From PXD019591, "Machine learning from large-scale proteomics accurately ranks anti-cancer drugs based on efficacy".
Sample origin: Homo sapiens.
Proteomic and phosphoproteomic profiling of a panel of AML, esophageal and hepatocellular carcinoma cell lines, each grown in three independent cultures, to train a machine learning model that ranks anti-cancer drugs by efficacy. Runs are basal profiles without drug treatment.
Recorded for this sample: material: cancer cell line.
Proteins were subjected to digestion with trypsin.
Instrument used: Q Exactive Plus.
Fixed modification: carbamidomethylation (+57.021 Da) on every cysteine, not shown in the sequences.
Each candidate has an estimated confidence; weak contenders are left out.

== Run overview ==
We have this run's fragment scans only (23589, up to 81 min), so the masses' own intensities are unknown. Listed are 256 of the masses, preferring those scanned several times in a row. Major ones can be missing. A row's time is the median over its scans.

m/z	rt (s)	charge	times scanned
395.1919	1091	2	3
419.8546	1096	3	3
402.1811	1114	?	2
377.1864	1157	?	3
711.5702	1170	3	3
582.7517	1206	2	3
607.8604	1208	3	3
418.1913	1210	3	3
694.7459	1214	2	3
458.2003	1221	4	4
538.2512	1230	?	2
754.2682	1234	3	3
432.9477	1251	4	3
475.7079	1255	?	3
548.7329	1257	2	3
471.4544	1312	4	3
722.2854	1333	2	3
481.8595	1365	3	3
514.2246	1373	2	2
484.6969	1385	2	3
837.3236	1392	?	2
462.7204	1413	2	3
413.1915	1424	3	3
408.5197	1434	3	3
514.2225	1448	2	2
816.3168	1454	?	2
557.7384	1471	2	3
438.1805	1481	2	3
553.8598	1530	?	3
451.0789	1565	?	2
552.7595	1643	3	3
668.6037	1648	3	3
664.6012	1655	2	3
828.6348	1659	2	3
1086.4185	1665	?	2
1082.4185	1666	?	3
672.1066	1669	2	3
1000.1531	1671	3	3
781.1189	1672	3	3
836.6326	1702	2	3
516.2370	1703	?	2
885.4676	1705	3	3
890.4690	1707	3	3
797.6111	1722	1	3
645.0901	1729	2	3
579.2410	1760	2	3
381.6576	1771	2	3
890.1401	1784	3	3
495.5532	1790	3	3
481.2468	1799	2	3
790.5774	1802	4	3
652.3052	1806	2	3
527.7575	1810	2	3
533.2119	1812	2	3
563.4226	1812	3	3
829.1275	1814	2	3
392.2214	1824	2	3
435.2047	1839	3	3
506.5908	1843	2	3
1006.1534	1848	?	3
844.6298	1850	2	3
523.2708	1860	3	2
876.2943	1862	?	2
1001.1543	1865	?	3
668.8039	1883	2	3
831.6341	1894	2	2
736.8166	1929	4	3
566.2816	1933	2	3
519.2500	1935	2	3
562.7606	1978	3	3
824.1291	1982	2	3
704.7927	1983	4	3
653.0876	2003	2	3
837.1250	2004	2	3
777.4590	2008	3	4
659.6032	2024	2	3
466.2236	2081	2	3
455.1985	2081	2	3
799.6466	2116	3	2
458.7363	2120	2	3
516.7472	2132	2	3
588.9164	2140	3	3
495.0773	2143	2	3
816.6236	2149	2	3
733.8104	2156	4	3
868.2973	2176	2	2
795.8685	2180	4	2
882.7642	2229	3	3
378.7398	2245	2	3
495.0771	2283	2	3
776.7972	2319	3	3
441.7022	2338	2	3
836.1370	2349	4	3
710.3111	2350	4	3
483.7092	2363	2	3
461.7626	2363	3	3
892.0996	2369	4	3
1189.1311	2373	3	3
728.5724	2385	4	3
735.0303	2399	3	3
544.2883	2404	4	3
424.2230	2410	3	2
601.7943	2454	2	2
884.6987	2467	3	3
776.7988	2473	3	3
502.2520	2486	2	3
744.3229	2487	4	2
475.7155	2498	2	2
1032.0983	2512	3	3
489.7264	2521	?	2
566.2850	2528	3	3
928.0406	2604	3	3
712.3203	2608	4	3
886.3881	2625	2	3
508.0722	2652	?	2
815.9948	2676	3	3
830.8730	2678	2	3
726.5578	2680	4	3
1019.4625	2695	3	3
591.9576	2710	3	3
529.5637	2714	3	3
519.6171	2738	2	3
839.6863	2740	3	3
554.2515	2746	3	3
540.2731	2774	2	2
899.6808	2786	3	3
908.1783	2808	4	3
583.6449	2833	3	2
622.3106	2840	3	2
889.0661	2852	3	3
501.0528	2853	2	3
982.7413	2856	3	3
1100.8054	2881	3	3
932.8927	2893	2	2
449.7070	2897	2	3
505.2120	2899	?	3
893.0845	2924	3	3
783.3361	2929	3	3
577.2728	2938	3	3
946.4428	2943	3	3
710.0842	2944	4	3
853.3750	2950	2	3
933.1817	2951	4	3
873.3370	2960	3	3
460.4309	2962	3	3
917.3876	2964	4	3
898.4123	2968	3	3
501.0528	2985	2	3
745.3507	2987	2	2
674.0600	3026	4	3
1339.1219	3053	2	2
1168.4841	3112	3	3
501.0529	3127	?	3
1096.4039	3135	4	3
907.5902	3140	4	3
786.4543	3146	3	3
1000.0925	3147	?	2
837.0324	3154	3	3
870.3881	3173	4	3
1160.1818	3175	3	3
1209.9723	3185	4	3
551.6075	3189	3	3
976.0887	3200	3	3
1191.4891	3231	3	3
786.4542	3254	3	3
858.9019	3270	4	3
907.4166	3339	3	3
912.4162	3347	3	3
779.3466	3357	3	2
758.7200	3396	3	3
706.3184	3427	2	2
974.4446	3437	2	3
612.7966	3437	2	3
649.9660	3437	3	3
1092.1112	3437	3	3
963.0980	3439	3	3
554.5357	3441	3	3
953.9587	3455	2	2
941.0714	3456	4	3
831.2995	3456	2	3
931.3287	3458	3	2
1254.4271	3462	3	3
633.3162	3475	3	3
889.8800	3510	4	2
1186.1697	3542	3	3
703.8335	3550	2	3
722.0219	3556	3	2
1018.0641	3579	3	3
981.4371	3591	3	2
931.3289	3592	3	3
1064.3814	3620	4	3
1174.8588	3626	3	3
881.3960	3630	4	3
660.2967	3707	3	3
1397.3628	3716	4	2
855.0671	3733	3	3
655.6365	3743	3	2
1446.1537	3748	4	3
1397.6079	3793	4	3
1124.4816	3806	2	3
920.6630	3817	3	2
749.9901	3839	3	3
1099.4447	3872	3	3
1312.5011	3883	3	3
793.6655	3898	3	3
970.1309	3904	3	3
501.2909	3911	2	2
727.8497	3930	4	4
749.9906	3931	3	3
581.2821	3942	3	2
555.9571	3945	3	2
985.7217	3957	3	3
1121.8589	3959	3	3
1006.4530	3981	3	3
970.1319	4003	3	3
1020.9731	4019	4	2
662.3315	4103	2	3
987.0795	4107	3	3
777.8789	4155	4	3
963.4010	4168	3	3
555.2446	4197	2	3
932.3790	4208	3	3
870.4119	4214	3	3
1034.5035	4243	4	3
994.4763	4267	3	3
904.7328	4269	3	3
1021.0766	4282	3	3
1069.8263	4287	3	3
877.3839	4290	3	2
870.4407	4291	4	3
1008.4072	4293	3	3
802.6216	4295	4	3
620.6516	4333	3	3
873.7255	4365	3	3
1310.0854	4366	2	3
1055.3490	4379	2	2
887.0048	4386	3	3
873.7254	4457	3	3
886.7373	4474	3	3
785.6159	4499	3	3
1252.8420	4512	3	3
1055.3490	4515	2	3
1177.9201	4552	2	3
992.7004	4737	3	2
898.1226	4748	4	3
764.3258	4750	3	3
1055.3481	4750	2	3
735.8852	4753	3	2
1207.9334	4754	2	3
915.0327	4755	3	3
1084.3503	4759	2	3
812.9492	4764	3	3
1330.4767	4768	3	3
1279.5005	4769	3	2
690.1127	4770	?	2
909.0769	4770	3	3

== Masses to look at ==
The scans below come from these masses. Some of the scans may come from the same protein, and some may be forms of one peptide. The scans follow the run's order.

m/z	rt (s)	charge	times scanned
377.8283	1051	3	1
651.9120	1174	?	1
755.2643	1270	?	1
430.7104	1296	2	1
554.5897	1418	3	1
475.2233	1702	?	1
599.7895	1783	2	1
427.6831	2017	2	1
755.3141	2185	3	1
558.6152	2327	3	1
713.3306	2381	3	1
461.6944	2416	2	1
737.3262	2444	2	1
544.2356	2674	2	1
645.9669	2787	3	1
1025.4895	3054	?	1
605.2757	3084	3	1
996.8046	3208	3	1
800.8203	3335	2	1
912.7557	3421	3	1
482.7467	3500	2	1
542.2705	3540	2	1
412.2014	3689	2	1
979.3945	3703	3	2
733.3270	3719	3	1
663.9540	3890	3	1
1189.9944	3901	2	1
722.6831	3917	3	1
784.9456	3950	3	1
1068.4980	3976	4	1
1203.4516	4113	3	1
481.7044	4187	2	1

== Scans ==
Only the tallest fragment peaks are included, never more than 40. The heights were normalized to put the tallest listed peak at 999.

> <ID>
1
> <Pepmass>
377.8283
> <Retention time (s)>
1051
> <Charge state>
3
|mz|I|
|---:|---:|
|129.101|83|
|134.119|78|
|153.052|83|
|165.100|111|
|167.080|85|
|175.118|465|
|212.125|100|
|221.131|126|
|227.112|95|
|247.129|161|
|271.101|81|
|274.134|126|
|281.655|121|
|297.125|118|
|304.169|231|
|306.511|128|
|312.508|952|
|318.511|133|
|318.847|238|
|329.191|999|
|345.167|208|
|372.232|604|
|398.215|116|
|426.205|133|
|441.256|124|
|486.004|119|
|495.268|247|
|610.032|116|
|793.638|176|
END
Peptide: SRKS[Phospho]PS[Phospho]PGR
Match probability: 95%
Competing matches: none found
Source protein: Pre-mRNA-splicing factor CWC22 homolog (CWC22, Q9HCG8)
Peak assignments: 175.118 [y1 +R], 329.191 [y3 +PG], 165.100 [y3++], 297.125 [y5++ +PS[Phospho]], 372.232 [b3 +SRK], 398.215 [y4-H3PO4], 495.268 [y5-H3PO4], 227.112 [b2-NH3], 441.256 [b4-H3PO4], 221.131 [b4-H3PO4++], 345.167 [parent-H3PO4+++]

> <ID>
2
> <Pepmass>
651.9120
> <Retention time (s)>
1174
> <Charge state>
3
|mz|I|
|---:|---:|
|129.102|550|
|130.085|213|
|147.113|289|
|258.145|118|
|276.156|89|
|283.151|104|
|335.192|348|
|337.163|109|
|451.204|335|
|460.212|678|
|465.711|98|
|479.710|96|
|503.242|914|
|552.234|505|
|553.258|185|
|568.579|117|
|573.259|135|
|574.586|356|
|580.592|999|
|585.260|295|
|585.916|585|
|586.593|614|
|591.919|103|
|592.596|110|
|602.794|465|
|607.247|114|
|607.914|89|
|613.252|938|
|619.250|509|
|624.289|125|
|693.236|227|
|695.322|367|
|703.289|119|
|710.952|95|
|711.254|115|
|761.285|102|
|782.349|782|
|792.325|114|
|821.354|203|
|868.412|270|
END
Peptide: RGS[Phospho]SSSS[Phospho]PEHSASSDSTK
Match probability: 20%
Competing matches: RGSSSS[Phospho]S[Phospho]PEHSASSDSTK (20%); RGSS[Phospho]SSS[Phospho]PEHSASSDSTK (15%); RGSSS[Phospho]SS[Phospho]PEHSASSDSTK (10%)
Positional isomers that this scan does not fully resolve.
Source protein: Ubiquitin carboxyl-terminal hydrolase 36 (USP36, Q9P275), if the peptide is right
Peak assignments (best match): 147.113 [y1 +K], 335.192 [y3 +ST], 624.289 [y6 +SSD], 695.322 [y7 +A], 782.349 [y8 +S], 460.212 [y9++ +H], 573.259 [y11++ +PE], 129.102 [y1-H2O], 130.085 [y1-NH3], 607.247 [y6-NH3], 451.204 [y9-H2O++], 283.151 [b3-H3PO4], 711.254 [b7-H3PO4], 761.285 [b15-H3PO4++], 619.250 [parent-H3PO4+++]

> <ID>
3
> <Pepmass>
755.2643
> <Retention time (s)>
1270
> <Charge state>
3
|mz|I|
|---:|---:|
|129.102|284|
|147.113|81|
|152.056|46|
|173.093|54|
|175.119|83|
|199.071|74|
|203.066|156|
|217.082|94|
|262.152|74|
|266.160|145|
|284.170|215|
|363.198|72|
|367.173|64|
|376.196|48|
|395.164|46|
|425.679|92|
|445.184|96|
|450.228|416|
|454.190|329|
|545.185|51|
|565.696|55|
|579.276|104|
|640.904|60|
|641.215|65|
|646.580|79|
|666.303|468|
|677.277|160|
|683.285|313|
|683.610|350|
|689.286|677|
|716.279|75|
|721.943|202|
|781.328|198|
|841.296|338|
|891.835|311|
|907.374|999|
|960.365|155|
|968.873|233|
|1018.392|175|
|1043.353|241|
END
Peptide: AEGHSDDESDSEGS[Phospho]DSESTSR
Match probability: 99%
Competing matches: none found
Source protein: Serine/threonine-protein kinase 26 (STK26, Q9P289)
Peak assignments: 175.119 [y1 +R], 262.152 [y2 +S], 363.198 [y3 +T], 450.228 [y4 +S], 579.276 [y5 +E], 666.303 [y6 +S], 781.328 [y7 +D], 395.164 [b4], 841.296 [b8], 1043.353 [b10 +SD], 565.696 [b11++ +S], 425.679 [y8-H3PO4++], 907.374 [y9-H3PO4], 454.190 [y9-H3PO4++], 173.093 [a2], 367.173 [a4], 199.071 [int(ES-H2O)], 203.066 [int(SD)], 217.082 [int(ES)]

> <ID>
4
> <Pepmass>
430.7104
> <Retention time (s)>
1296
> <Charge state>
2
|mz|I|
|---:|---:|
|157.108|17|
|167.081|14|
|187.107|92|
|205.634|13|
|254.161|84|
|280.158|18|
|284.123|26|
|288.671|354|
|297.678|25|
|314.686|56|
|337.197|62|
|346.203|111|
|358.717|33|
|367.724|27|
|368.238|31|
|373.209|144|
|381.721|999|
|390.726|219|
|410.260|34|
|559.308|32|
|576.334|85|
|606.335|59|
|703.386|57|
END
Peptide: RPRPS[Phospho]PA
Match probability: 99%
Competing matches: none found
Source protein: La-related protein 1 (LARP1, Q6PKG0)
Peak assignments: 187.107 [y2 +PA], 254.161 [b2 +RP], 410.260 [b3 +R], 606.335 [y6-H3PO4], 576.334 [b5-H3PO4], 288.671 [b5-H3PO4++], 337.197 [b6-H3PO4++], 381.721 [parent-H3PO4++]

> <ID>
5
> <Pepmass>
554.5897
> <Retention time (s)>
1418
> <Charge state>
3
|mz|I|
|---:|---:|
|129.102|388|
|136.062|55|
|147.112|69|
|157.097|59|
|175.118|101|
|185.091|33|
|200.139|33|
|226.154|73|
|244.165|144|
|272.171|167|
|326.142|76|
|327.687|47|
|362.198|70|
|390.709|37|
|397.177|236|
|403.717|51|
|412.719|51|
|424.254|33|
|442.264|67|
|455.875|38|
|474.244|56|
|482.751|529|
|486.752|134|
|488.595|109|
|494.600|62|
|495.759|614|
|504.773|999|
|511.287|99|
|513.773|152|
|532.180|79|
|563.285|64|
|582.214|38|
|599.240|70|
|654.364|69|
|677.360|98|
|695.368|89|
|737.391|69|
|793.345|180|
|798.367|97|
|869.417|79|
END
Peptide: AKPNNSGEAPSS[Phospho]PTPK
Match probability: 85%
Competing matches: none found
Source protein: DNA ligase 3 (LIG3, P49916)
Peak assignments: 147.112 [y1 +K], 244.165 [y2 +P], 442.264 [y4 +PT], 793.345 [y7 +PSS[Phospho]], 397.177 [y7++], 200.139 [b2 +AK], 798.367 [b8], 869.417 [b9 +A], 129.102 [y1-H2O], 226.154 [y2-H2O], 424.254 [y4-H2O], 511.287 [y5-H3PO4], 695.368 [y7-H3PO4], 326.142 [int(PNN)], 599.240 [int(PNNSGE)]

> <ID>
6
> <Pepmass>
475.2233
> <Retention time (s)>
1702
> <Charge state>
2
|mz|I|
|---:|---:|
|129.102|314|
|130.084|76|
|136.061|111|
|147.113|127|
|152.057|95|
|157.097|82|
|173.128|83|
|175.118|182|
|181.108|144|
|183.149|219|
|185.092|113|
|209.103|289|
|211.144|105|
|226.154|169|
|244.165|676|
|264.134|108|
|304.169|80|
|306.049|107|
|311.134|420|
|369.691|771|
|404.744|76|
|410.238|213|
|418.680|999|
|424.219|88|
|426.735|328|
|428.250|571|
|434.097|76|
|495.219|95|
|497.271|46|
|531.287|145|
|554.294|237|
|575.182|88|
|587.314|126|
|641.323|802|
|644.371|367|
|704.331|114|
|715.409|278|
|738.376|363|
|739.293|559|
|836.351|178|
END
Peptide: LPSGS[Phospho]PSPK
Match probability: 95%
Competing matches: none found
Source protein: Ubiquitin carboxyl-terminal hydrolase 36 (USP36, Q9P275)
Peak assignments: 147.113 [y1 +K], 244.165 [y2 +P], 428.250 [y4 +PS], 836.351 [y8], 418.680 [y8++], 211.144 [b2 +LP], 129.102 [y1-H2O], 130.084 [y1-NH3], 226.154 [y2-H2O], 410.238 [y4-H2O], 497.271 [y5-H3PO4], 554.294 [y6-H3PO4], 641.323 [y7-H3PO4], 738.376 [y8-H3PO4], 369.691 [y8-H3PO4++], 424.219 [b5-H3PO4], 183.149 [a2], 157.097 [int(PS-CO)], 185.092 [int(PS)]

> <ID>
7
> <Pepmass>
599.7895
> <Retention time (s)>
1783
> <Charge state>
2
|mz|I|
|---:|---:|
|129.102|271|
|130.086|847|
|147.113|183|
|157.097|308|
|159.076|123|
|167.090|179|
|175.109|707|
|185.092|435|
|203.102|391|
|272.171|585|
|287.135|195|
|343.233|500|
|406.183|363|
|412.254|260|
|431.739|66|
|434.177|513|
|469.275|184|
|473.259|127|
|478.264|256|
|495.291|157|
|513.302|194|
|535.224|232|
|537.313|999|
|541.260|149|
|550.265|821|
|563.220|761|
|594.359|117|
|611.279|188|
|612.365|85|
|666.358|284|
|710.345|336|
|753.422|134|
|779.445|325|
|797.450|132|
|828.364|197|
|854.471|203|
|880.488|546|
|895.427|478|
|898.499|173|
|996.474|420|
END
Peptide: TTTGQVTS[Phospho]PVK
Match probability: 98%
Competing matches: none found
Source protein: DNA ligase 3 (LIG3, P49916)
Peak assignments: 147.113 [y1 +K], 343.233 [y3 +PV], 611.279 [y5 +TS[Phospho]], 710.345 [y6 +V], 895.427 [y8 +GQ], 996.474 [y9 +T], 203.102 [b2 +TT], 129.102 [y1-H2O], 130.086 [y1-NH3], 412.254 [y4-H3PO4], 513.302 [y5-H3PO4], 612.365 [y6-H3PO4], 797.450 [y8-H3PO4], 898.499 [y9-H3PO4], 185.092 [b2-H2O], 175.109 [a2], 287.135 [int(TGQ)]

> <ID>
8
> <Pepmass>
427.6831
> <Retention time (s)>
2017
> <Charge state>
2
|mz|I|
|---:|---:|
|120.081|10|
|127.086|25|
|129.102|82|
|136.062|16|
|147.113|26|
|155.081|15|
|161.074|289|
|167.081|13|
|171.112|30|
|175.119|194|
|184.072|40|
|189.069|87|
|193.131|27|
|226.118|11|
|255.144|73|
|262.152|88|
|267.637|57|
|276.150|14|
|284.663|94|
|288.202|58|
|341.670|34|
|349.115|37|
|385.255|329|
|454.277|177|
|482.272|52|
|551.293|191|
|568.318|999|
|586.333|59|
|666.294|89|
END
Peptide: GMNS[Phospho]PLR
Match probability: 99%
Competing matches: none found
Source protein: Zinc finger protein 148 (ZNF148, Q9UQR1)
Peak assignments: 175.119 [y1 +R], 288.202 [y2 +L], 385.255 [y3 +P], 666.294 [y5 +NS[Phospho]], 189.069 [b2 +GM], 454.277 [y4-H3PO4], 568.318 [y5-H3PO4], 284.663 [y5-H3PO4++], 161.074 [a2]

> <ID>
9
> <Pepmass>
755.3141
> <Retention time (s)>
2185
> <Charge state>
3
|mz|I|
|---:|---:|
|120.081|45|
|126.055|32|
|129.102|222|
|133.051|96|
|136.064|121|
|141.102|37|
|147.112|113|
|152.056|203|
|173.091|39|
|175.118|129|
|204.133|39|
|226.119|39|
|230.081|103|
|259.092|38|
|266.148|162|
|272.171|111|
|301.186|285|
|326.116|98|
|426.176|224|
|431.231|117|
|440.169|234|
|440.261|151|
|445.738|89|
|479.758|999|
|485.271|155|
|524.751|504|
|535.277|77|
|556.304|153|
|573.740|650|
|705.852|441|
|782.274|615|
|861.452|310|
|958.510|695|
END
Peptide: [Acetyl]-MDHTEGS[Phospho]PAEEPPAHAPSPGK
Match probability: 75%
Competing matches: [Acetyl]-MDHT[Phospho]EGSPAEEPPAHAPSPGK (15%)
Positional isomers that this scan does not fully resolve.
Source protein: Recombining binding protein suppressor of hairless (RBPJ, Q06330)
Peak assignments (best match): 147.112 [y1 +K], 204.133 [y2 +G], 301.186 [y3 +P], 485.271 [y5 +PS], 556.304 [y6 +A], 861.452 [y9 +PAH], 431.231 [y9++], 958.510 [y10 +P], 479.758 [y10++], 129.102 [y1-H2O], 535.277 [y11-H2O++], 782.274 [b7-H3PO4], 440.169 [b8-H3PO4++], 259.092 [int(EE)], 266.148 [int(PPA)]

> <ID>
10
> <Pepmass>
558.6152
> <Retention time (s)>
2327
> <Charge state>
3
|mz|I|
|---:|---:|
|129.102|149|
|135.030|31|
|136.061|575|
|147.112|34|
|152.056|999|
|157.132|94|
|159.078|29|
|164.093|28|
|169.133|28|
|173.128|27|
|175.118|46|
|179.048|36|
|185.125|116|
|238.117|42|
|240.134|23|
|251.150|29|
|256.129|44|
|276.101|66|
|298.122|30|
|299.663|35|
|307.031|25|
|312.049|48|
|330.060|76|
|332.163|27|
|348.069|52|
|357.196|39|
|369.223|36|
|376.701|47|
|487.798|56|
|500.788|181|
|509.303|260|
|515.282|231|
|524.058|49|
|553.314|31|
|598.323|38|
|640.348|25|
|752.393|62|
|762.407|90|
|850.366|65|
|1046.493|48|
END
Peptide: LASPMKPVPGT[Phospho]PPSSK
Match probability: 90%
Competing matches: none found
Source protein: Mediator of RNA polymerase II transcription subunit 1 (MED1, Q15648)
Peak assignments: 147.112 [y1 +K], 515.282 [y5], 850.366 [y8 +PGT[Phospho]], 1046.493 [y10 +PV], 185.125 [b2 +LA], 129.102 [y1-H2O], 598.323 [y6-H3PO4], 299.663 [y6-H3PO4++], 752.393 [y8-H3PO4], 376.701 [y8-H3PO4++], 157.132 [a2]

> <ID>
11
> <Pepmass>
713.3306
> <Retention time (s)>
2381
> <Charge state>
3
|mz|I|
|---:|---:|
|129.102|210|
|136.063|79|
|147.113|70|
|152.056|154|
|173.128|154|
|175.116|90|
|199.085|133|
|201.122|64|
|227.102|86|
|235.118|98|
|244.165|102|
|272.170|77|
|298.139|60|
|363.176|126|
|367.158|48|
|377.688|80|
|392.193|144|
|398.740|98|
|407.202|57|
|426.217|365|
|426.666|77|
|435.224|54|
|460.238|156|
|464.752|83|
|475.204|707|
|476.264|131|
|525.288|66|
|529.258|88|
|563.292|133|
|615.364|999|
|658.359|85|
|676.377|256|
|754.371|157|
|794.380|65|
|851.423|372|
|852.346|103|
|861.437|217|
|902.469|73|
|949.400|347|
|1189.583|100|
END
Peptide: SLPHQLPEASEPPQS[Phospho]PSEK
Match probability: 98%
Competing matches: none found
Source protein: Ubiquitin carboxyl-terminal hydrolase 36 (USP36, Q9P275)
Peak assignments: 147.113 [y1 +K], 460.238 [y4 +PSE], 852.346 [y7 +PQS[Phospho]], 949.400 [y8 +P], 475.204 [y8++], 201.122 [b2 +SL], 563.292 [b5 +PHQ], 676.377 [b6 +L], 902.469 [b8 +PE], 1189.583 [b11 +ASE], 129.102 [y1-H2O], 529.258 [y5-H3PO4], 754.371 [y7-H3PO4], 377.688 [y7-H3PO4++], 851.423 [y8-H3PO4], 426.217 [y8-H3PO4++], 658.359 [b6-H2O], 173.128 [a2], 227.102 [int(PE)], 235.118 [int(PH)], 298.139 [int(PEA)], 363.176 [int(PHQ)]

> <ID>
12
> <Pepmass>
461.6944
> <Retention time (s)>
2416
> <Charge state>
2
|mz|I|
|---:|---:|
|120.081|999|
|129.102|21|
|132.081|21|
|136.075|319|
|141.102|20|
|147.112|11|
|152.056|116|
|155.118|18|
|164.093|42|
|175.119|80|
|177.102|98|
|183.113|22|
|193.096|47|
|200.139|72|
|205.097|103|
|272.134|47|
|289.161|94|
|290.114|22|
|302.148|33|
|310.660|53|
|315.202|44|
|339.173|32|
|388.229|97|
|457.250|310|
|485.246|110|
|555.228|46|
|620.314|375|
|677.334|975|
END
Peptide: FGYS[Phospho]VNR
Match probability: 99%
Competing matches: none found
Source protein: Nucleolar protein 16 (NOP16, Q9Y3C1)
Peak assignments: 175.119 [y1 +R], 289.161 [y2 +N], 388.229 [y3 +V], 555.228 [y4 +S[Phospho]], 205.097 [b2 +FG], 272.134 [y2-NH3], 457.250 [y4-H3PO4], 620.314 [y5-H3PO4], 310.660 [y5-H3PO4++], 677.334 [y6-H3PO4], 339.173 [y6-H3PO4++], 177.102 [a2], 120.081 [imm. F], 136.075 [imm. Y]

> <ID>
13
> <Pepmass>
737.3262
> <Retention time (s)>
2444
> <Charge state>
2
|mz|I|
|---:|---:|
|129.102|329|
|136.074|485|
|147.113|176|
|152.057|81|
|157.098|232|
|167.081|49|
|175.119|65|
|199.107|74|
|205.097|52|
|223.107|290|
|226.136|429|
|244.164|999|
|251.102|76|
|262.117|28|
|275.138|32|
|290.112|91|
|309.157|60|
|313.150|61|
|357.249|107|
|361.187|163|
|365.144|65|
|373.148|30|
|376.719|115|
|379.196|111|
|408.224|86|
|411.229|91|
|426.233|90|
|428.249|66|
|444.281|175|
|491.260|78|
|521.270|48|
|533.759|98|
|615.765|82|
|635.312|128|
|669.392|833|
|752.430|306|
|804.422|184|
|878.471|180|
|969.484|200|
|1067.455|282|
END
Peptide: VGSYGCT[Phospho]PQSLPK
Match probability: 99%
Competing matches: none found
Source protein: La-related protein 1 (LARP1, Q6PKG0)
Peak assignments: 147.113 [y1 +K], 244.164 [y2 +P], 357.249 [y3 +L], 444.281 [y4 +S], 669.392 [y6 +PQ], 1067.455 [y9 +GCT[Phospho]], 615.765 [y10++ +Y], 157.098 [b2 +VG], 752.430 [y7-H3PO4], 376.719 [y7-H3PO4++], 969.484 [y9-H3PO4], 129.102 [a2], 223.107 [int(SY-CO)], 251.102 [int(SY)], 313.150 [int(PQS)], 365.144 [int(GSYG)], 426.233 [int(PQSL)], 136.074 [imm. Y]

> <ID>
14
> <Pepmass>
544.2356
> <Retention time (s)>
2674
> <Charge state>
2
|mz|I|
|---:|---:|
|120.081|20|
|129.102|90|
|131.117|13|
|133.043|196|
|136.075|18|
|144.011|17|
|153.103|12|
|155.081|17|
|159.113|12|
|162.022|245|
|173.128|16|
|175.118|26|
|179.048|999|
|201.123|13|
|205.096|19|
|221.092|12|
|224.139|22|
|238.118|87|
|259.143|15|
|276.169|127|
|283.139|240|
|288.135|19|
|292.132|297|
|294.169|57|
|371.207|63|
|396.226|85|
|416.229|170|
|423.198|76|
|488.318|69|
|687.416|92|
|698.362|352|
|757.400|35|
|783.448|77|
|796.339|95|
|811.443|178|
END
Peptide: KFS[Phospho]APGQLC
Match probability: 99%
Competing matches: none found
Source protein: Serine/threonine-protein kinase WNK1 (WNK1, Q9H4A3)
Peak assignments: 179.048 [y1 +C], 292.132 [y2 +L], 276.169 [b2 +KF], 796.339 [b7], 259.143 [b2-NH3], 416.229 [b4-H3PO4], 698.362 [b7-H3PO4], 811.443 [b8-H3PO4], 155.081 [int(PG)], 283.139 [int(PGQ)], 396.226 [int(PGQL)], 120.081 [imm. F], 133.043 [imm. C(cam)]

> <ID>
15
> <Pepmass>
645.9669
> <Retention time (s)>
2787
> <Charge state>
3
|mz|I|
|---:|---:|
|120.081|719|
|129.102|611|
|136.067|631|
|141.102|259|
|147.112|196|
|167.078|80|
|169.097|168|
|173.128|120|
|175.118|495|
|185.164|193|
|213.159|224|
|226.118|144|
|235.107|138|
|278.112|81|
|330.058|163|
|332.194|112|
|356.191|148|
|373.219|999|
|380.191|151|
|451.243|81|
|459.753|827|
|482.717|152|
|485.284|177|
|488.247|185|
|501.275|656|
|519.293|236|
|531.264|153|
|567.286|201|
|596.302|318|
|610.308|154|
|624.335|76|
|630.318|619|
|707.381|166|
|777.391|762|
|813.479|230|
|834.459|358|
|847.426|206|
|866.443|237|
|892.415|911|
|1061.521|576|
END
Peptide: KYGGISTAS[Phospho]VDFEQPTR
Match probability: 60%
Competing matches: KYGGIS[Phospho]TASVDFEQPTR (25%); KYGGIST[Phospho]ASVDFEQPTR (15%)
Positional isomers that this scan does not fully resolve.
Source protein: RNA-binding protein 10 (RBM10, P98175)
Peak assignments (best match): 175.118 [y1 +R], 373.219 [y3 +PT], 501.275 [y4 +Q], 630.318 [y5 +E], 777.391 [y6 +F], 892.415 [y7 +D], 519.293 [b5], 707.381 [b7 +ST], 356.191 [y3-NH3], 380.191 [y6-H2O++], 847.426 [b9-H3PO4], 1061.521 [b11-H3PO4], 531.264 [b11-H3PO4++], 226.118 [int(QP)], 278.112 [int(YGG)], 120.081 [imm. F]

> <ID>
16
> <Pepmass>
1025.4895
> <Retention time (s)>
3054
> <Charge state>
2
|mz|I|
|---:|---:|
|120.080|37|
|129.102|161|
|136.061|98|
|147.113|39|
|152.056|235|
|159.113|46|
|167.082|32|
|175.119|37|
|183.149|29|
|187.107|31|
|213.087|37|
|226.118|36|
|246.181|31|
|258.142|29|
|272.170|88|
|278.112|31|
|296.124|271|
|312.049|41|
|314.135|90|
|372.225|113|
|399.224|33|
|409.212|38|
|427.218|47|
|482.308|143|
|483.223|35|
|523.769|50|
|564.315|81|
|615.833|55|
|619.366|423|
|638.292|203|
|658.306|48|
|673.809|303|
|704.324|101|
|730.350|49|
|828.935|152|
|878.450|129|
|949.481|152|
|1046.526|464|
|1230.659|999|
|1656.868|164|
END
Peptide: S[Phospho]PEPDTLPLAAGSDHPLPR
Match probability: 99%
Competing matches: none found
Source protein: F-box/LRR-repeat protein 19 (FBXL19, Q6PCT2)
Peak assignments: 175.119 [y1 +R], 272.170 [y2 +P], 482.308 [y4 +PL], 619.366 [y5 +H], 878.450 [y8 +GSD], 949.481 [y9 +A], 1230.659 [y12 +PLA], 615.833 [y12++], 1656.868 [y16], 828.935 [y16++], 167.082 [b2-H3PO4], 296.124 [b3-H3PO4], 213.087 [int(PD)], 314.135 [int(PDT)], 427.218 [int(PDTL)]

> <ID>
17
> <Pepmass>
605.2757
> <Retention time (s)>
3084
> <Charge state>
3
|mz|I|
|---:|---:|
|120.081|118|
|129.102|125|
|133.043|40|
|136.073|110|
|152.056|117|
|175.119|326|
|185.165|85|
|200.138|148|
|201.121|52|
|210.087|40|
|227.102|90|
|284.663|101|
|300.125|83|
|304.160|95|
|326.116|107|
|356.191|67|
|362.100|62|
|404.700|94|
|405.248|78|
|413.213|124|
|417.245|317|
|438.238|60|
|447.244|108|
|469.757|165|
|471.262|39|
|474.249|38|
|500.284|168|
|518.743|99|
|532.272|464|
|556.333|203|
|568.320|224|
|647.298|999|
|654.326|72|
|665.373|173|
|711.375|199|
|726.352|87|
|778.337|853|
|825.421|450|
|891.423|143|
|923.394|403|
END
Peptide: VLRGS[Phospho]TDNLMDDIER
Match probability: 65%
Competing matches: VLRGST[Phospho]DNLMDDIER (30%)
Positional isomers that this scan does not fully resolve.
Source protein: T-complex protein 1 subunit theta (CCT8, P50990)
Peak assignments (best match): 175.119 [y1 +R], 304.160 [y2 +E], 417.245 [y3 +I], 532.272 [y4 +D], 647.298 [y5 +D], 778.337 [y6 +M], 891.423 [y7 +L], 923.394 [b8], 518.743 [b9++ +L], 711.375 [b7-H3PO4], 356.191 [b7-H3PO4++], 825.421 [b8-H3PO4], 413.213 [b8-H3PO4++], 469.757 [b9-H3PO4++], 185.165 [a2], 362.100 [int(MDD)]

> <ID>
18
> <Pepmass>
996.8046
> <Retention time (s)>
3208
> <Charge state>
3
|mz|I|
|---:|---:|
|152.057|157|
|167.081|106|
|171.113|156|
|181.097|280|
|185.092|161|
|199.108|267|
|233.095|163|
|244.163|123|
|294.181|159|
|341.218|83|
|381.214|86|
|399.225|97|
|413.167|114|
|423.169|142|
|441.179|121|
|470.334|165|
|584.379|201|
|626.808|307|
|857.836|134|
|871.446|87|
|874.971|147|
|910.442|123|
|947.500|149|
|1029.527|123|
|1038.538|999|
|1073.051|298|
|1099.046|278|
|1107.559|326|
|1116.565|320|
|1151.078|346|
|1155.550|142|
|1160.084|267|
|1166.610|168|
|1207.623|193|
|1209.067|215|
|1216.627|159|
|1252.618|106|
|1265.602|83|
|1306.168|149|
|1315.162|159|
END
Peptide: EMPTLSSS[Phospho]PTEERPTVGPGQQDNPLLK
Match probability: 85%
Competing matches: none found
Source protein: Lysine-specific demethylase 3B (KDM3B, Q7LBC6)
Peak assignments: 470.334 [y4], 584.379 [y5 +N], 1166.610 [y11], 874.971 [y16++], 1038.538 [y19++ +PTE], 1209.067 [y22++ +SSS[Phospho]], 1265.602 [y23++ +L], 1029.527 [y19-H2O++], 1073.051 [y20-H3PO4++], 1116.565 [y21-H3PO4++], 1160.084 [y22-H3PO4++], 1216.627 [y23-H3PO4++], 441.179 [b4-H2O], 233.095 [a2], 171.113 [int(PT-CO)], 181.097 [int(PT-H2O)], 199.108 [int(PT)], 399.225 [int(PTLS)]

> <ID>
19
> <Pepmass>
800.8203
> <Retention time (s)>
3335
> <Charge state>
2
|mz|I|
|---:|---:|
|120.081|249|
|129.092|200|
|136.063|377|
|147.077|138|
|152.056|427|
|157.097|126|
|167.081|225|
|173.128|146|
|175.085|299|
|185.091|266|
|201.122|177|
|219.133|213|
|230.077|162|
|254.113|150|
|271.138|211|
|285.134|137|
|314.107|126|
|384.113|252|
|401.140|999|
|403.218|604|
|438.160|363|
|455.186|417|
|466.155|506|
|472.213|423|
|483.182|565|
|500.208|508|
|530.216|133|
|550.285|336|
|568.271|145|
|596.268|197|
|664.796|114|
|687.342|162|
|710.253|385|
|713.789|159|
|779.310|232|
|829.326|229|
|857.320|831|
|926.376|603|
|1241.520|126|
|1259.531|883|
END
Peptide: SSPS[Phospho]TENMHFPSSI
Match probability: 50%
Competing matches: SSPST[Phospho]ENMHFPSSI (40%)
Positional isomers that this scan does not fully resolve.
Source protein: C-myc promoter-binding protein (DENND4A, Q7Z401)
Peak assignments (best match): 219.133 [y2 +SI], 403.218 [y4 +PS], 550.285 [y5 +F], 687.342 [y6 +H], 713.789 [y12++], 201.122 [y2-H2O], 664.796 [y12-H3PO4++], 254.113 [b3-H2O], 147.077 [a2], 120.081 [imm. F]

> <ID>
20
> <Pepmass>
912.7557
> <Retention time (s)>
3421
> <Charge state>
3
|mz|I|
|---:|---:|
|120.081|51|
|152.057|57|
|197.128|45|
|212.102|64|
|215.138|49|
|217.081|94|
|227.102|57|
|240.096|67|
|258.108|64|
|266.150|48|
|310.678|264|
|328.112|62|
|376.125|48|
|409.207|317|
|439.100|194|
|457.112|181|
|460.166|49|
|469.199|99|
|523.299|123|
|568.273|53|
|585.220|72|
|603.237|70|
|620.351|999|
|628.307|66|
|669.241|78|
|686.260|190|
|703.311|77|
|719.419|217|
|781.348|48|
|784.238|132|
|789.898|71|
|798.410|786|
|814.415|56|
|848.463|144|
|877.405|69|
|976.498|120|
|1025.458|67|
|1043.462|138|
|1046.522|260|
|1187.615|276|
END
Peptide: EQFDTLT[Phospho]PEPPVDPNQEVPPGPPR
Match probability: 70%
Competing matches: EQFDT[Phospho]LTPEPPVDPNQEVPPGPPR (20%)
Positional isomers that this scan does not fully resolve.
Source protein: La-related protein 1 (LARP1, Q6PKG0)
Peak assignments (best match): 523.299 [y5], 620.351 [y6 +P], 310.678 [y6++], 719.419 [y7 +V], 848.463 [y8 +E], 1187.615 [y11 +PNQ], 798.410 [y15++], 258.108 [b2 +EQ], 789.898 [y15-NH3++], 240.096 [b2-H2O], 603.237 [b5-H2O], 1043.462 [b9-H3PO4], 197.128 [int(PV)], 212.102 [int(PN)], 215.138 [int(TL)], 217.081 [int(DT)], 227.102 [int(PE)], 409.207 [int(PPVD)], 568.273 [int(PNQEV)], 120.081 [imm. F]

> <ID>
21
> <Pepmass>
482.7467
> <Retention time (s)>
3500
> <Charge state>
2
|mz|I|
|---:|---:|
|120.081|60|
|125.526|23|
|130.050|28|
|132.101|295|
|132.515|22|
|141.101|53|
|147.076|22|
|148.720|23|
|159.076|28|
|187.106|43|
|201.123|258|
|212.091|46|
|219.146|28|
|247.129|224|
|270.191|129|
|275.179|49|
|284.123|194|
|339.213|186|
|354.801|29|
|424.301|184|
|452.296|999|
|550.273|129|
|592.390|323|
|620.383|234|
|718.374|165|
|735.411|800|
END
Peptide: RLS[Phospho]LPADI
Match probability: 99%
Competing matches: none found
Source protein: Cyclin-dependent kinase 16 (CDK16, Q00536) (or a close relative)
Peak assignments: 132.101 [y1 +I], 247.129 [y2 +D], 270.191 [b2 +RL], 550.273 [b4 +S[Phospho]L], 339.213 [b3-H3PO4], 452.296 [b4-H3PO4], 275.179 [b5-H3PO4++], 620.383 [b6-H3PO4], 735.411 [b7-H3PO4], 284.123 [int(PAD)]

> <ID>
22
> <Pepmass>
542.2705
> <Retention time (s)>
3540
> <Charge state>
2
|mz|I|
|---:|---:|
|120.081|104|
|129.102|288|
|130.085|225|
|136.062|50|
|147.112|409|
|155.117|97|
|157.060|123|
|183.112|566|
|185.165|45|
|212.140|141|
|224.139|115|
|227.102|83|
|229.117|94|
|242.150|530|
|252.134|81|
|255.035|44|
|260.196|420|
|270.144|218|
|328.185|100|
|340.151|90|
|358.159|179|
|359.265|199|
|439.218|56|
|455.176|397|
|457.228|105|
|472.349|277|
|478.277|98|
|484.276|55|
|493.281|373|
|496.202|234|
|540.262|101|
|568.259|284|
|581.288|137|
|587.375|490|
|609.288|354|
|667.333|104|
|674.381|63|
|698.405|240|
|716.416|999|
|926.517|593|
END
Peptide: SS[Phospho]LEDLVLK
Match probability: 70%
Competing matches: S[Phospho]SLEDLVLK (25%)
Positional isomers that this scan does not fully resolve.
Source protein: Superkiller complex protein 2 (SKIC2, Q15477)
Peak assignments (best match): 147.112 [y1 +K], 260.196 [y2 +L], 359.265 [y3 +V], 472.349 [y4 +L], 587.375 [y5 +D], 716.416 [y6 +E], 255.035 [b2 +SS[Phospho]], 129.102 [y1-H2O], 130.085 [y1-NH3], 698.405 [y6-H2O], 157.060 [b2-H3PO4], 270.144 [b3-H3PO4], 493.281 [parent-H3PO4++], 229.117 [int(DL)], 328.185 [int(DLV)], 340.151 [int(LED-H2O)], 358.159 [int(LED)], 457.228 [int(EDLV)]

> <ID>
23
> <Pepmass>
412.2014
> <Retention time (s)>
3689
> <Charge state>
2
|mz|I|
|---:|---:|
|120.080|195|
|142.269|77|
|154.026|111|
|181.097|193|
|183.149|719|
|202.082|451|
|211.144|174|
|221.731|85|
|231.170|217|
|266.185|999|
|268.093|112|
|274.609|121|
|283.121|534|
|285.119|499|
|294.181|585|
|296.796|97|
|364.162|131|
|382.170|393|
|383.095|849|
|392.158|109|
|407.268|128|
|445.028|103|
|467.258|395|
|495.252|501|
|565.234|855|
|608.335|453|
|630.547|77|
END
Peptide: SNT[Phospho]PILV
Match probability: 90%
Competing matches: S[Phospho]NTPILV (5%)
Positional isomers that this scan does not fully resolve.
Source protein: Glucose-6-phosphate isomerase (GPI, P06744)
Peak assignments (best match): 231.170 [y2 +LV], 202.082 [b2 +SN], 383.095 [b3 +T[Phospho]], 285.119 [b3-H3PO4], 382.170 [b4-H3PO4], 495.252 [b5-H3PO4], 608.335 [b6-H3PO4], 392.158 [int(T[Phospho]PI)]

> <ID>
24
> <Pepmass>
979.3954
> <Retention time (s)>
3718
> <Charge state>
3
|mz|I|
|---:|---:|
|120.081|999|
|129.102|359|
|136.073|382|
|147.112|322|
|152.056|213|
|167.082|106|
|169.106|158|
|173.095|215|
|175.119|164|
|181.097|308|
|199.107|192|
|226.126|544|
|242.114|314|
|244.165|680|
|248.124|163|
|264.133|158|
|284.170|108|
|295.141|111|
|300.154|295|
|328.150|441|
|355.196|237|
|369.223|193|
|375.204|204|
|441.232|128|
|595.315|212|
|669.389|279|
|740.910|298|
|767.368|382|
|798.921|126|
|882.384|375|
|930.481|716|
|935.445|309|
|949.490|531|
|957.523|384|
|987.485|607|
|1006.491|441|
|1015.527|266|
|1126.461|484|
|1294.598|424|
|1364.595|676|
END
Peptide: TASISSS[Phospho]PS[Phospho]EGT[Phospho]PTVGSYGCTPQSLPK
Match probability: 35%
Competing matches: TAS[Phospho]ISSSPS[Phospho]EGT[Phospho]PTVGSYGCTPQSLPK (10%); TASISSS[Phospho]PSEGT[Phospho]PT[Phospho]VGSYGCTPQSLPK (10%); TASISS[Phospho]SPS[Phospho]EGT[Phospho]PTVGSYGCTPQSLPK (10%)
Positional isomers that this scan does not fully resolve.
Source protein: La-related protein 1 (LARP1, Q6PKG0), if the peptide is right
Peak assignments (best match): 147.112 [y1 +K], 244.165 [y2 +P], 669.389 [y6], 930.481 [y8 +CT], 987.485 [y9 +G], 1294.598 [y12 +GSY], 173.095 [b2 +TA], 129.102 [y1-H2O], 242.114 [b3-H2O], 355.196 [b4-H2O], 136.073 [imm. Y]

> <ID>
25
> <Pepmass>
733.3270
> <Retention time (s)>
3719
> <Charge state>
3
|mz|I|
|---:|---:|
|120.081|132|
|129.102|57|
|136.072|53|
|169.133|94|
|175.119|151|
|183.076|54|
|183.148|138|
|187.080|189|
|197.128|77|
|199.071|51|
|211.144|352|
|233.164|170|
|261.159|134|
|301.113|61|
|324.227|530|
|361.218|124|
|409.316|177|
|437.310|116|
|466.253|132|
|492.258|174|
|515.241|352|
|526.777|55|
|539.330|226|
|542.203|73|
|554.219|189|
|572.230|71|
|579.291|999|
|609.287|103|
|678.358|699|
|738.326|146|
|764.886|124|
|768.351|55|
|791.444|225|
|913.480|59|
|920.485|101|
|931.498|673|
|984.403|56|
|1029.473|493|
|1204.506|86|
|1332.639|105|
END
Peptide: EAGENAPVLS[Phospho]DDELVSMSVR
Match probability: 90%
Competing matches: none found
Source protein: Transcription factor MafK (MAFK, O60675)
Peak assignments: 175.119 [y1 +R], 361.218 [y3 +SV], 492.258 [y4 +M], 579.291 [y5 +S], 678.358 [y6 +V], 791.444 [y7 +L], 920.485 [y8 +E], 572.230 [b6], 768.351 [b8 +PV], 1332.639 [y12-H3PO4], 764.886 [y14-H3PO4++], 183.076 [b2-H2O], 554.219 [b6-H2O], 301.113 [int(GEN)]

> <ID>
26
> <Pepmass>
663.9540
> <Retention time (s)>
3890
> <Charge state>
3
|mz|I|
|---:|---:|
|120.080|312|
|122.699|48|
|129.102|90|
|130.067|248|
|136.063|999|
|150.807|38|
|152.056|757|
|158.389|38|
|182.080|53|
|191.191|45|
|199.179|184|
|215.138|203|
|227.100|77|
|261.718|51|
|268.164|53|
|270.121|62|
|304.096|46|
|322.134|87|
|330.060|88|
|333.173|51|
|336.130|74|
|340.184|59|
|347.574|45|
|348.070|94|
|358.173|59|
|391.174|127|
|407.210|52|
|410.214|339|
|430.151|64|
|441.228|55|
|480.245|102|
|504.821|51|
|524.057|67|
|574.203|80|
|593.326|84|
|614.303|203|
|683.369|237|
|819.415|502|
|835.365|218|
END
Peptide: T[Phospho]WCGSPPYAAPELFEGK
Match probability: 60%
Competing matches: TWCGS[Phospho]PPYAAPELFEGK (25%); TWCGSPPY[Phospho]AAPELFEGK (5%)
Positional isomers that this scan does not fully resolve.
Source protein: Serine/threonine-protein kinase SIK3 (SIK3, Q9Y2K2)
Peak assignments (best match): 333.173 [y3 +EGK], 480.245 [y4 +F], 593.326 [y5 +L], 819.415 [y7 +PE], 410.214 [y7++], 129.102 [y1-H2O], 270.121 [b2-H3PO4], 430.151 [b3-H3PO4], 574.203 [b5-H3PO4], 340.184 [int(PEL)], 358.173 [int(PPY)], 120.080 [imm. F]

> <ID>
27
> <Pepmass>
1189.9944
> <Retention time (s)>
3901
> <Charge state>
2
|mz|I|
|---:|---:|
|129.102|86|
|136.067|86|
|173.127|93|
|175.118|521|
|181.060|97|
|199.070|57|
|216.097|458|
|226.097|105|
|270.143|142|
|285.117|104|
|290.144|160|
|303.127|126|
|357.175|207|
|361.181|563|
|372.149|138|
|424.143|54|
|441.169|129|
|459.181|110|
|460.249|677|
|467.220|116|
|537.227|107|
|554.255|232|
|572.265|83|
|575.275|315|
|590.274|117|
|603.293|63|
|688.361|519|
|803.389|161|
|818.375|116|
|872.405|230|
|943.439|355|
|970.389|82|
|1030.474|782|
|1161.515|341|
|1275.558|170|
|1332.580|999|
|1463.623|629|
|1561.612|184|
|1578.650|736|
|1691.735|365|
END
Peptide: SQSSSLLDMGNMSAS[Phospho]DLDVADR
Match probability: 99%
Competing matches: none found
Source protein: Isoform 2 of Exocyst complex component 1 (EXOC1, Q9NV70-2) (or a close relative)
Peak assignments: 175.118 [y1 +R], 290.144 [y2 +D], 361.181 [y3 +A], 460.249 [y4 +V], 575.275 [y5 +D], 688.361 [y6 +L], 803.389 [y7 +D], 970.389 [y8 +S[Phospho]], 216.097 [b2 +SQ], 303.127 [b3 +S], 590.274 [b6 +SSL], 872.405 [y8-H3PO4], 943.439 [y9-H3PO4], 1030.474 [y10-H3PO4], 1161.515 [y11-H3PO4], 1275.558 [y12-H3PO4], 1332.580 [y13-H3PO4], 1463.623 [y14-H3PO4], 1578.650 [y15-H3PO4], 1691.735 [y16-H3PO4], 199.070 [b2-NH3], 285.117 [b3-H2O], 372.149 [b4-H2O], 459.181 [b5-H2O], 572.265 [b6-H2O]

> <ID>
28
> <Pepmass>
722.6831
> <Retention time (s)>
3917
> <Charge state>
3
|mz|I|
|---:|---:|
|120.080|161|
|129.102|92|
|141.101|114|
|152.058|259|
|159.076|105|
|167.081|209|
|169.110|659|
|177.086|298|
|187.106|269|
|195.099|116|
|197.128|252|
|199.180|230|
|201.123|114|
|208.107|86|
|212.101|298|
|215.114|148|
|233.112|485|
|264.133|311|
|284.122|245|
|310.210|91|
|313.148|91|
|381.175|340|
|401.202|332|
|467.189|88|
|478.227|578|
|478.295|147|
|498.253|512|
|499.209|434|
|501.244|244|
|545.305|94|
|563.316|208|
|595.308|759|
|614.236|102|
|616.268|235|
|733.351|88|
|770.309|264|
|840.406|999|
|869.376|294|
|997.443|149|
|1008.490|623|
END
Peptide: ILDPNTGEPAPVLSS[Phospho]PPPADV
Match probability: 65%
Competing matches: ILDPNTGEPAPVLS[Phospho]SPPPADV (20%)
Positional isomers that this scan does not fully resolve.
Source protein: Ran GTPase-activating protein 1 (RANGAP1, P46060)
Peak assignments (best match): 233.112 [y2 +DV], 401.202 [y4 +PA], 498.253 [y5 +P], 595.308 [y6 +P], 840.406 [b8], 1008.490 [b10 +PA], 199.180 [a2], 284.122 [int(GEP)], 310.210 [int(PVL)], 313.148 [int(PNT)], 381.175 [int(PPAD)], 467.189 [int(VLSS[Phospho])], 478.227 [int(PPPAD)], 499.209 [int(PNTGE)]

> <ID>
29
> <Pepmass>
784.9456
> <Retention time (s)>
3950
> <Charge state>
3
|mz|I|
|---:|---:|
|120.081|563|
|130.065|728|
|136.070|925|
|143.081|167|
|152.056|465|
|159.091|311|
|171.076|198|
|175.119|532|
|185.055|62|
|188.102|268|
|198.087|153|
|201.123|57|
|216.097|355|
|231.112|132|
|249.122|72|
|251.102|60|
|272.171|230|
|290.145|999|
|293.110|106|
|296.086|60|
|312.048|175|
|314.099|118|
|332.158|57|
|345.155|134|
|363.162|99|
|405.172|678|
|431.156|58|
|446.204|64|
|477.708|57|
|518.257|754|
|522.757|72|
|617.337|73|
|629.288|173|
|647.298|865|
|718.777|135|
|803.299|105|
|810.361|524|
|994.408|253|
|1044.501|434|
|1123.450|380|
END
Peptide: NTFTAWS[Phospho]DEES[Phospho]DYEIDDR
Match probability: 85%
Competing matches: NTFT[Phospho]AWSDEES[Phospho]DYEIDDR (10%)
Positional isomers that this scan does not fully resolve.
Source protein: La-related protein 1 (LARP1, Q6PKG0)
Peak assignments (best match): 175.119 [y1 +R], 290.145 [y2 +D], 405.172 [y3 +D], 518.257 [y4 +I], 647.298 [y5 +E], 810.361 [y6 +Y], 216.097 [b2 +NT], 363.162 [b3 +F], 629.288 [y5-H2O], 994.408 [y8-H3PO4], 1123.450 [y9-H3PO4], 198.087 [b2-H2O], 345.155 [b3-H2O], 446.204 [b4-H2O], 188.102 [a2], 231.112 [int(TF-H2O)], 249.122 [int(TF)], 293.110 [int(YE)], 120.081 [imm. F], 159.091 [imm. W]

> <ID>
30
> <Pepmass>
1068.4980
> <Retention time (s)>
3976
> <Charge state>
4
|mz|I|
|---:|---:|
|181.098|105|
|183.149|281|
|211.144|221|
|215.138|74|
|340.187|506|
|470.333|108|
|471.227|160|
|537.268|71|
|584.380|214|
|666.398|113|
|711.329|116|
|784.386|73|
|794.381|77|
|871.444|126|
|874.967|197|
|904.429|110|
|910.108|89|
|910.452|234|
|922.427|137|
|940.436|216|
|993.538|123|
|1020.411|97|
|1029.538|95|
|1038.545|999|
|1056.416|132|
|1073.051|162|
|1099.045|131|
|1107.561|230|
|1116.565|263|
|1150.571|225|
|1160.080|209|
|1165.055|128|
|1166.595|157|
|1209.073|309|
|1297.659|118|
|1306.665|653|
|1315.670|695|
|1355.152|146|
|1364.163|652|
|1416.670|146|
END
Peptide: SSS[Phospho]PTSSLTQPIEM[Oxidation]PTLSSS[Phospho]PTEERPTVGPGQQDNPLLK picked at isotope +1
Match probability: 40%
Competing matches: SSSPTS[Phospho]SLTQPIEM[Oxidation]PTLSSS[Phospho]PTEERPTVGPGQQDNPLLK picked at isotope +1 (10%); SSSPTSS[Phospho]LTQPIEM[Oxidation]PTLSSS[Phospho]PTEERPTVGPGQQDNPLLK picked at isotope +1 (10%); SS[Phospho]SPTSSLTQPIEM[Oxidation]PTLSSS[Phospho]PTEERPTVGPGQQDNPLLK picked at isotope +1 (10%)
Positional isomers that this scan does not fully resolve.
Source protein: Lysine-specific demethylase 3B (KDM3B, Q7LBC6), if the peptide is right
Peak assignments (best match): 470.333 [y4], 584.380 [y5 +N], 1166.595 [y11], 874.967 [y16++], 1038.545 [y19++ +PTE], 1209.073 [y22++ +SSS[Phospho]], 910.108 [y25+++ +PTL], 1056.416 [b10], 1029.538 [y19-H2O++], 1073.051 [y20-H3PO4++], 1116.565 [y21-H3PO4++], 1160.080 [y22-H3PO4++], 1315.670 [y25-H3PO4++], 183.149 [int(PI-CO)], 211.144 [int(PI)], 215.138 [int(LT)], 340.187 [int(PIE)]

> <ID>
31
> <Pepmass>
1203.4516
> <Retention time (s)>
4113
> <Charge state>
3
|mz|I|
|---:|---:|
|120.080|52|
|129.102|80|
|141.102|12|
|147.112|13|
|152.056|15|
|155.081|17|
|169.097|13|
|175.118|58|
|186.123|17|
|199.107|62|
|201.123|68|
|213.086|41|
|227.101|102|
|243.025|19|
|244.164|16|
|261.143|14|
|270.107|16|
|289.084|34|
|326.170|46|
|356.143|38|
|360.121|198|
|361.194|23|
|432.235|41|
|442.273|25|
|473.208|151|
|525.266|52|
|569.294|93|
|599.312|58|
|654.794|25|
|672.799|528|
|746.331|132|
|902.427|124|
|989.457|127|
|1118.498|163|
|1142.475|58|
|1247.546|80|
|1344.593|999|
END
Peptide: GKGNIETS[Phospho]S[Phospho]EDEDDT[Phospho]ADLFPEESGFEHAWR
Match probability: 30%
Competing matches: GKGNIET[Phospho]S[Phospho]S[Phospho]EDEDDTADLFPEESGFEHAWR (25%); GKGNIET[Phospho]S[Phospho]SEDEDDT[Phospho]ADLFPEESGFEHAWR (15%); GKGNIET[Phospho]SS[Phospho]EDEDDT[Phospho]ADLFPEESGFEHAWR (15%)
Positional isomers that this scan does not fully resolve.
Source protein: ESF1 homolog (ESF1, Q9H501)
Peak assignments (best match): 175.118 [y1 +R], 361.194 [y2 +W], 432.235 [y3 +A], 569.294 [y4 +H], 902.427 [y7 +GFE], 989.457 [y8 +S], 1118.498 [y9 +E], 1247.546 [y10 +E], 1344.593 [y11 +P], 672.799 [y11++], 746.331 [y12++ +F], 186.123 [b2 +GK], 599.312 [b6], 169.097 [b2-NH3], 199.107 [int(PE-CO)], 227.101 [int(PE)], 356.143 [int(PEE)], 120.080 [imm. F]

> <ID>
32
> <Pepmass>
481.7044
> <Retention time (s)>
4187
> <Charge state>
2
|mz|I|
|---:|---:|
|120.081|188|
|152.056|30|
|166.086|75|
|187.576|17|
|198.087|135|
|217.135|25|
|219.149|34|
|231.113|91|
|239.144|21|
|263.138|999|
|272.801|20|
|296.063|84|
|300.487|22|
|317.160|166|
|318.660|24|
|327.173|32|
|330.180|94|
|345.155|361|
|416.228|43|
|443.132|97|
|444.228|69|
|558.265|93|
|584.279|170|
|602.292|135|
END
Peptide: NT[Phospho]FVGTPF
Match probability: 99%
Competing matches: none found
Source protein: Serine/threonine-protein kinase 26 (STK26, Q9P289) (or a close relative)
Peak assignments: 166.086 [y1 +F], 263.138 [y2 +P], 296.063 [b2 +NT[Phospho]], 443.132 [b3 +F], 198.087 [b2-H3PO4], 345.155 [b3-H3PO4], 444.228 [b4-H3PO4], 602.292 [b6-H3PO4], 120.081 [imm. F]

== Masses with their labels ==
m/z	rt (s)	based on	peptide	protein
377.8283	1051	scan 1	SRKS[Phospho]PS[Phospho]PGR	CWC22
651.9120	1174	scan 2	RGS[Phospho]SSSS[Phospho]PEHSASSDSTK (only a guess)	USP36, if the peptide is right
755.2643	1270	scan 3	AEGHSDDESDSEGS[Phospho]DSESTSR	STK26
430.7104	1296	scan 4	RPRPS[Phospho]PA	LARP1
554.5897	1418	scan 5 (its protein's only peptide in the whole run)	AKPNNSGEAPSS[Phospho]PTPK	LIG3 (rests on one peptide)
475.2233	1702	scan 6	LPSGS[Phospho]PSPK	USP36
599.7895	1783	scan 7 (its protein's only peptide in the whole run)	TTTGQVTS[Phospho]PVK	LIG3 (rests on one peptide)
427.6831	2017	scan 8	GMNS[Phospho]PLR	ZNF148
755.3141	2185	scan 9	[Acetyl]-MDHTEGS[Phospho]PAEEPPAHAPSPGK (site uncertain)	RBPJ
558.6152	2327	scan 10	LASPMKPVPGT[Phospho]PPSSK	MED1
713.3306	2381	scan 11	SLPHQLPEASEPPQS[Phospho]PSEK	USP36
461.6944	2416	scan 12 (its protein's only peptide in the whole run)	FGYS[Phospho]VNR	NOP16 (rests on one peptide)
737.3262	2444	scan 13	VGSYGCT[Phospho]PQSLPK	LARP1
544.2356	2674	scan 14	KFS[Phospho]APGQLC	WNK1
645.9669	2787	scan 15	KYGGISTAS[Phospho]VDFEQPTR (site uncertain)	RBM10
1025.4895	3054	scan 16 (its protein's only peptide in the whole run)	S[Phospho]PEPDTLPLAAGSDHPLPR	FBXL19 (rests on one peptide)
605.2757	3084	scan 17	VLRGS[Phospho]TDNLMDDIER (site uncertain)	CCT8
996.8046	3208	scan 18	EMPTLSSS[Phospho]PTEERPTVGPGQQDNPLLK	KDM3B
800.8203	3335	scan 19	SSPS[Phospho]TENMHFPSSI (site uncertain)	DENND4A
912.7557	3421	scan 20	EQFDTLT[Phospho]PEPPVDPNQEVPPGPPR (site uncertain)	LARP1
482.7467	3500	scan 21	RLS[Phospho]LPADI	CDK16 (or a close relative)
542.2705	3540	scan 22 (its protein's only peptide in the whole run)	SS[Phospho]LEDLVLK (site uncertain)	SKIC2 (rests on one peptide)
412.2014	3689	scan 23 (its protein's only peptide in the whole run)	SNT[Phospho]PILV (site uncertain)	GPI (rests on one peptide)
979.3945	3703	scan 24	TASISSS[Phospho]PS[Phospho]EGT[Phospho]PTVGSYGCTPQSLPK (only a guess)	LARP1, if the peptide is right
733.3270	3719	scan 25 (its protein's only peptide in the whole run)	EAGENAPVLS[Phospho]DDELVSMSVR	MAFK (rests on one peptide)
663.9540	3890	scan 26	T[Phospho]WCGSPPYAAPELFEGK (site uncertain)	SIK3
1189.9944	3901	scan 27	SQSSSLLDMGNMSAS[Phospho]DLDVADR	EXOC1 (or a close relative)
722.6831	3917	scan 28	ILDPNTGEPAPVLSS[Phospho]PPPADV (site uncertain)	RANGAP1
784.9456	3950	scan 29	NTFTAWS[Phospho]DEES[Phospho]DYEIDDR (site uncertain)	LARP1
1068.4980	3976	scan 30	SSS[Phospho]PTSSLTQPIEM[Oxidation]PTLSSS[Phospho]PTEERPTVGPGQQDNPLLK picked at isotope +1 (only a guess)	KDM3B, if the peptide is right
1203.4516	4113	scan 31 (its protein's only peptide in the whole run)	GKGNIETS[Phospho]S[Phospho]EDEDDT[Phospho]ADLFPEESGFEHAWR (site uncertain)	ESF1 (rests on one peptide)
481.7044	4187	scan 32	NT[Phospho]FVGTPF	STK26 (or a close relative)

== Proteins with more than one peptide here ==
- Scans 3 and 32: 2 peptides of Serine/threonine-protein kinase 26 (STK26, Q9P289). These scans cover residues 177-184 and 296-316 of its 416 residues. 1 of the peptides could also come from a close relative.
- Scans 4, 13, 20 and 29: 4 peptides of La-related protein 1 (LARP1, Q6PKG0). These scans cover residues 563-569, 621-638, 718-741 and 859-871 of its 1096 residues. Scan 24 may belong here too.
- Scans 5 and 7: 2 peptides of DNA ligase 3 (LIG3, P49916). These scans cover residues 203-213 and 231-246 of its 1009 residues.
- Scans 6 and 11: 2 peptides of Ubiquitin carboxyl-terminal hydrolase 36 (USP36, Q9P275). These scans cover residues 509-517 and 793-811 of its 1123 residues. Scan 2 may belong here too.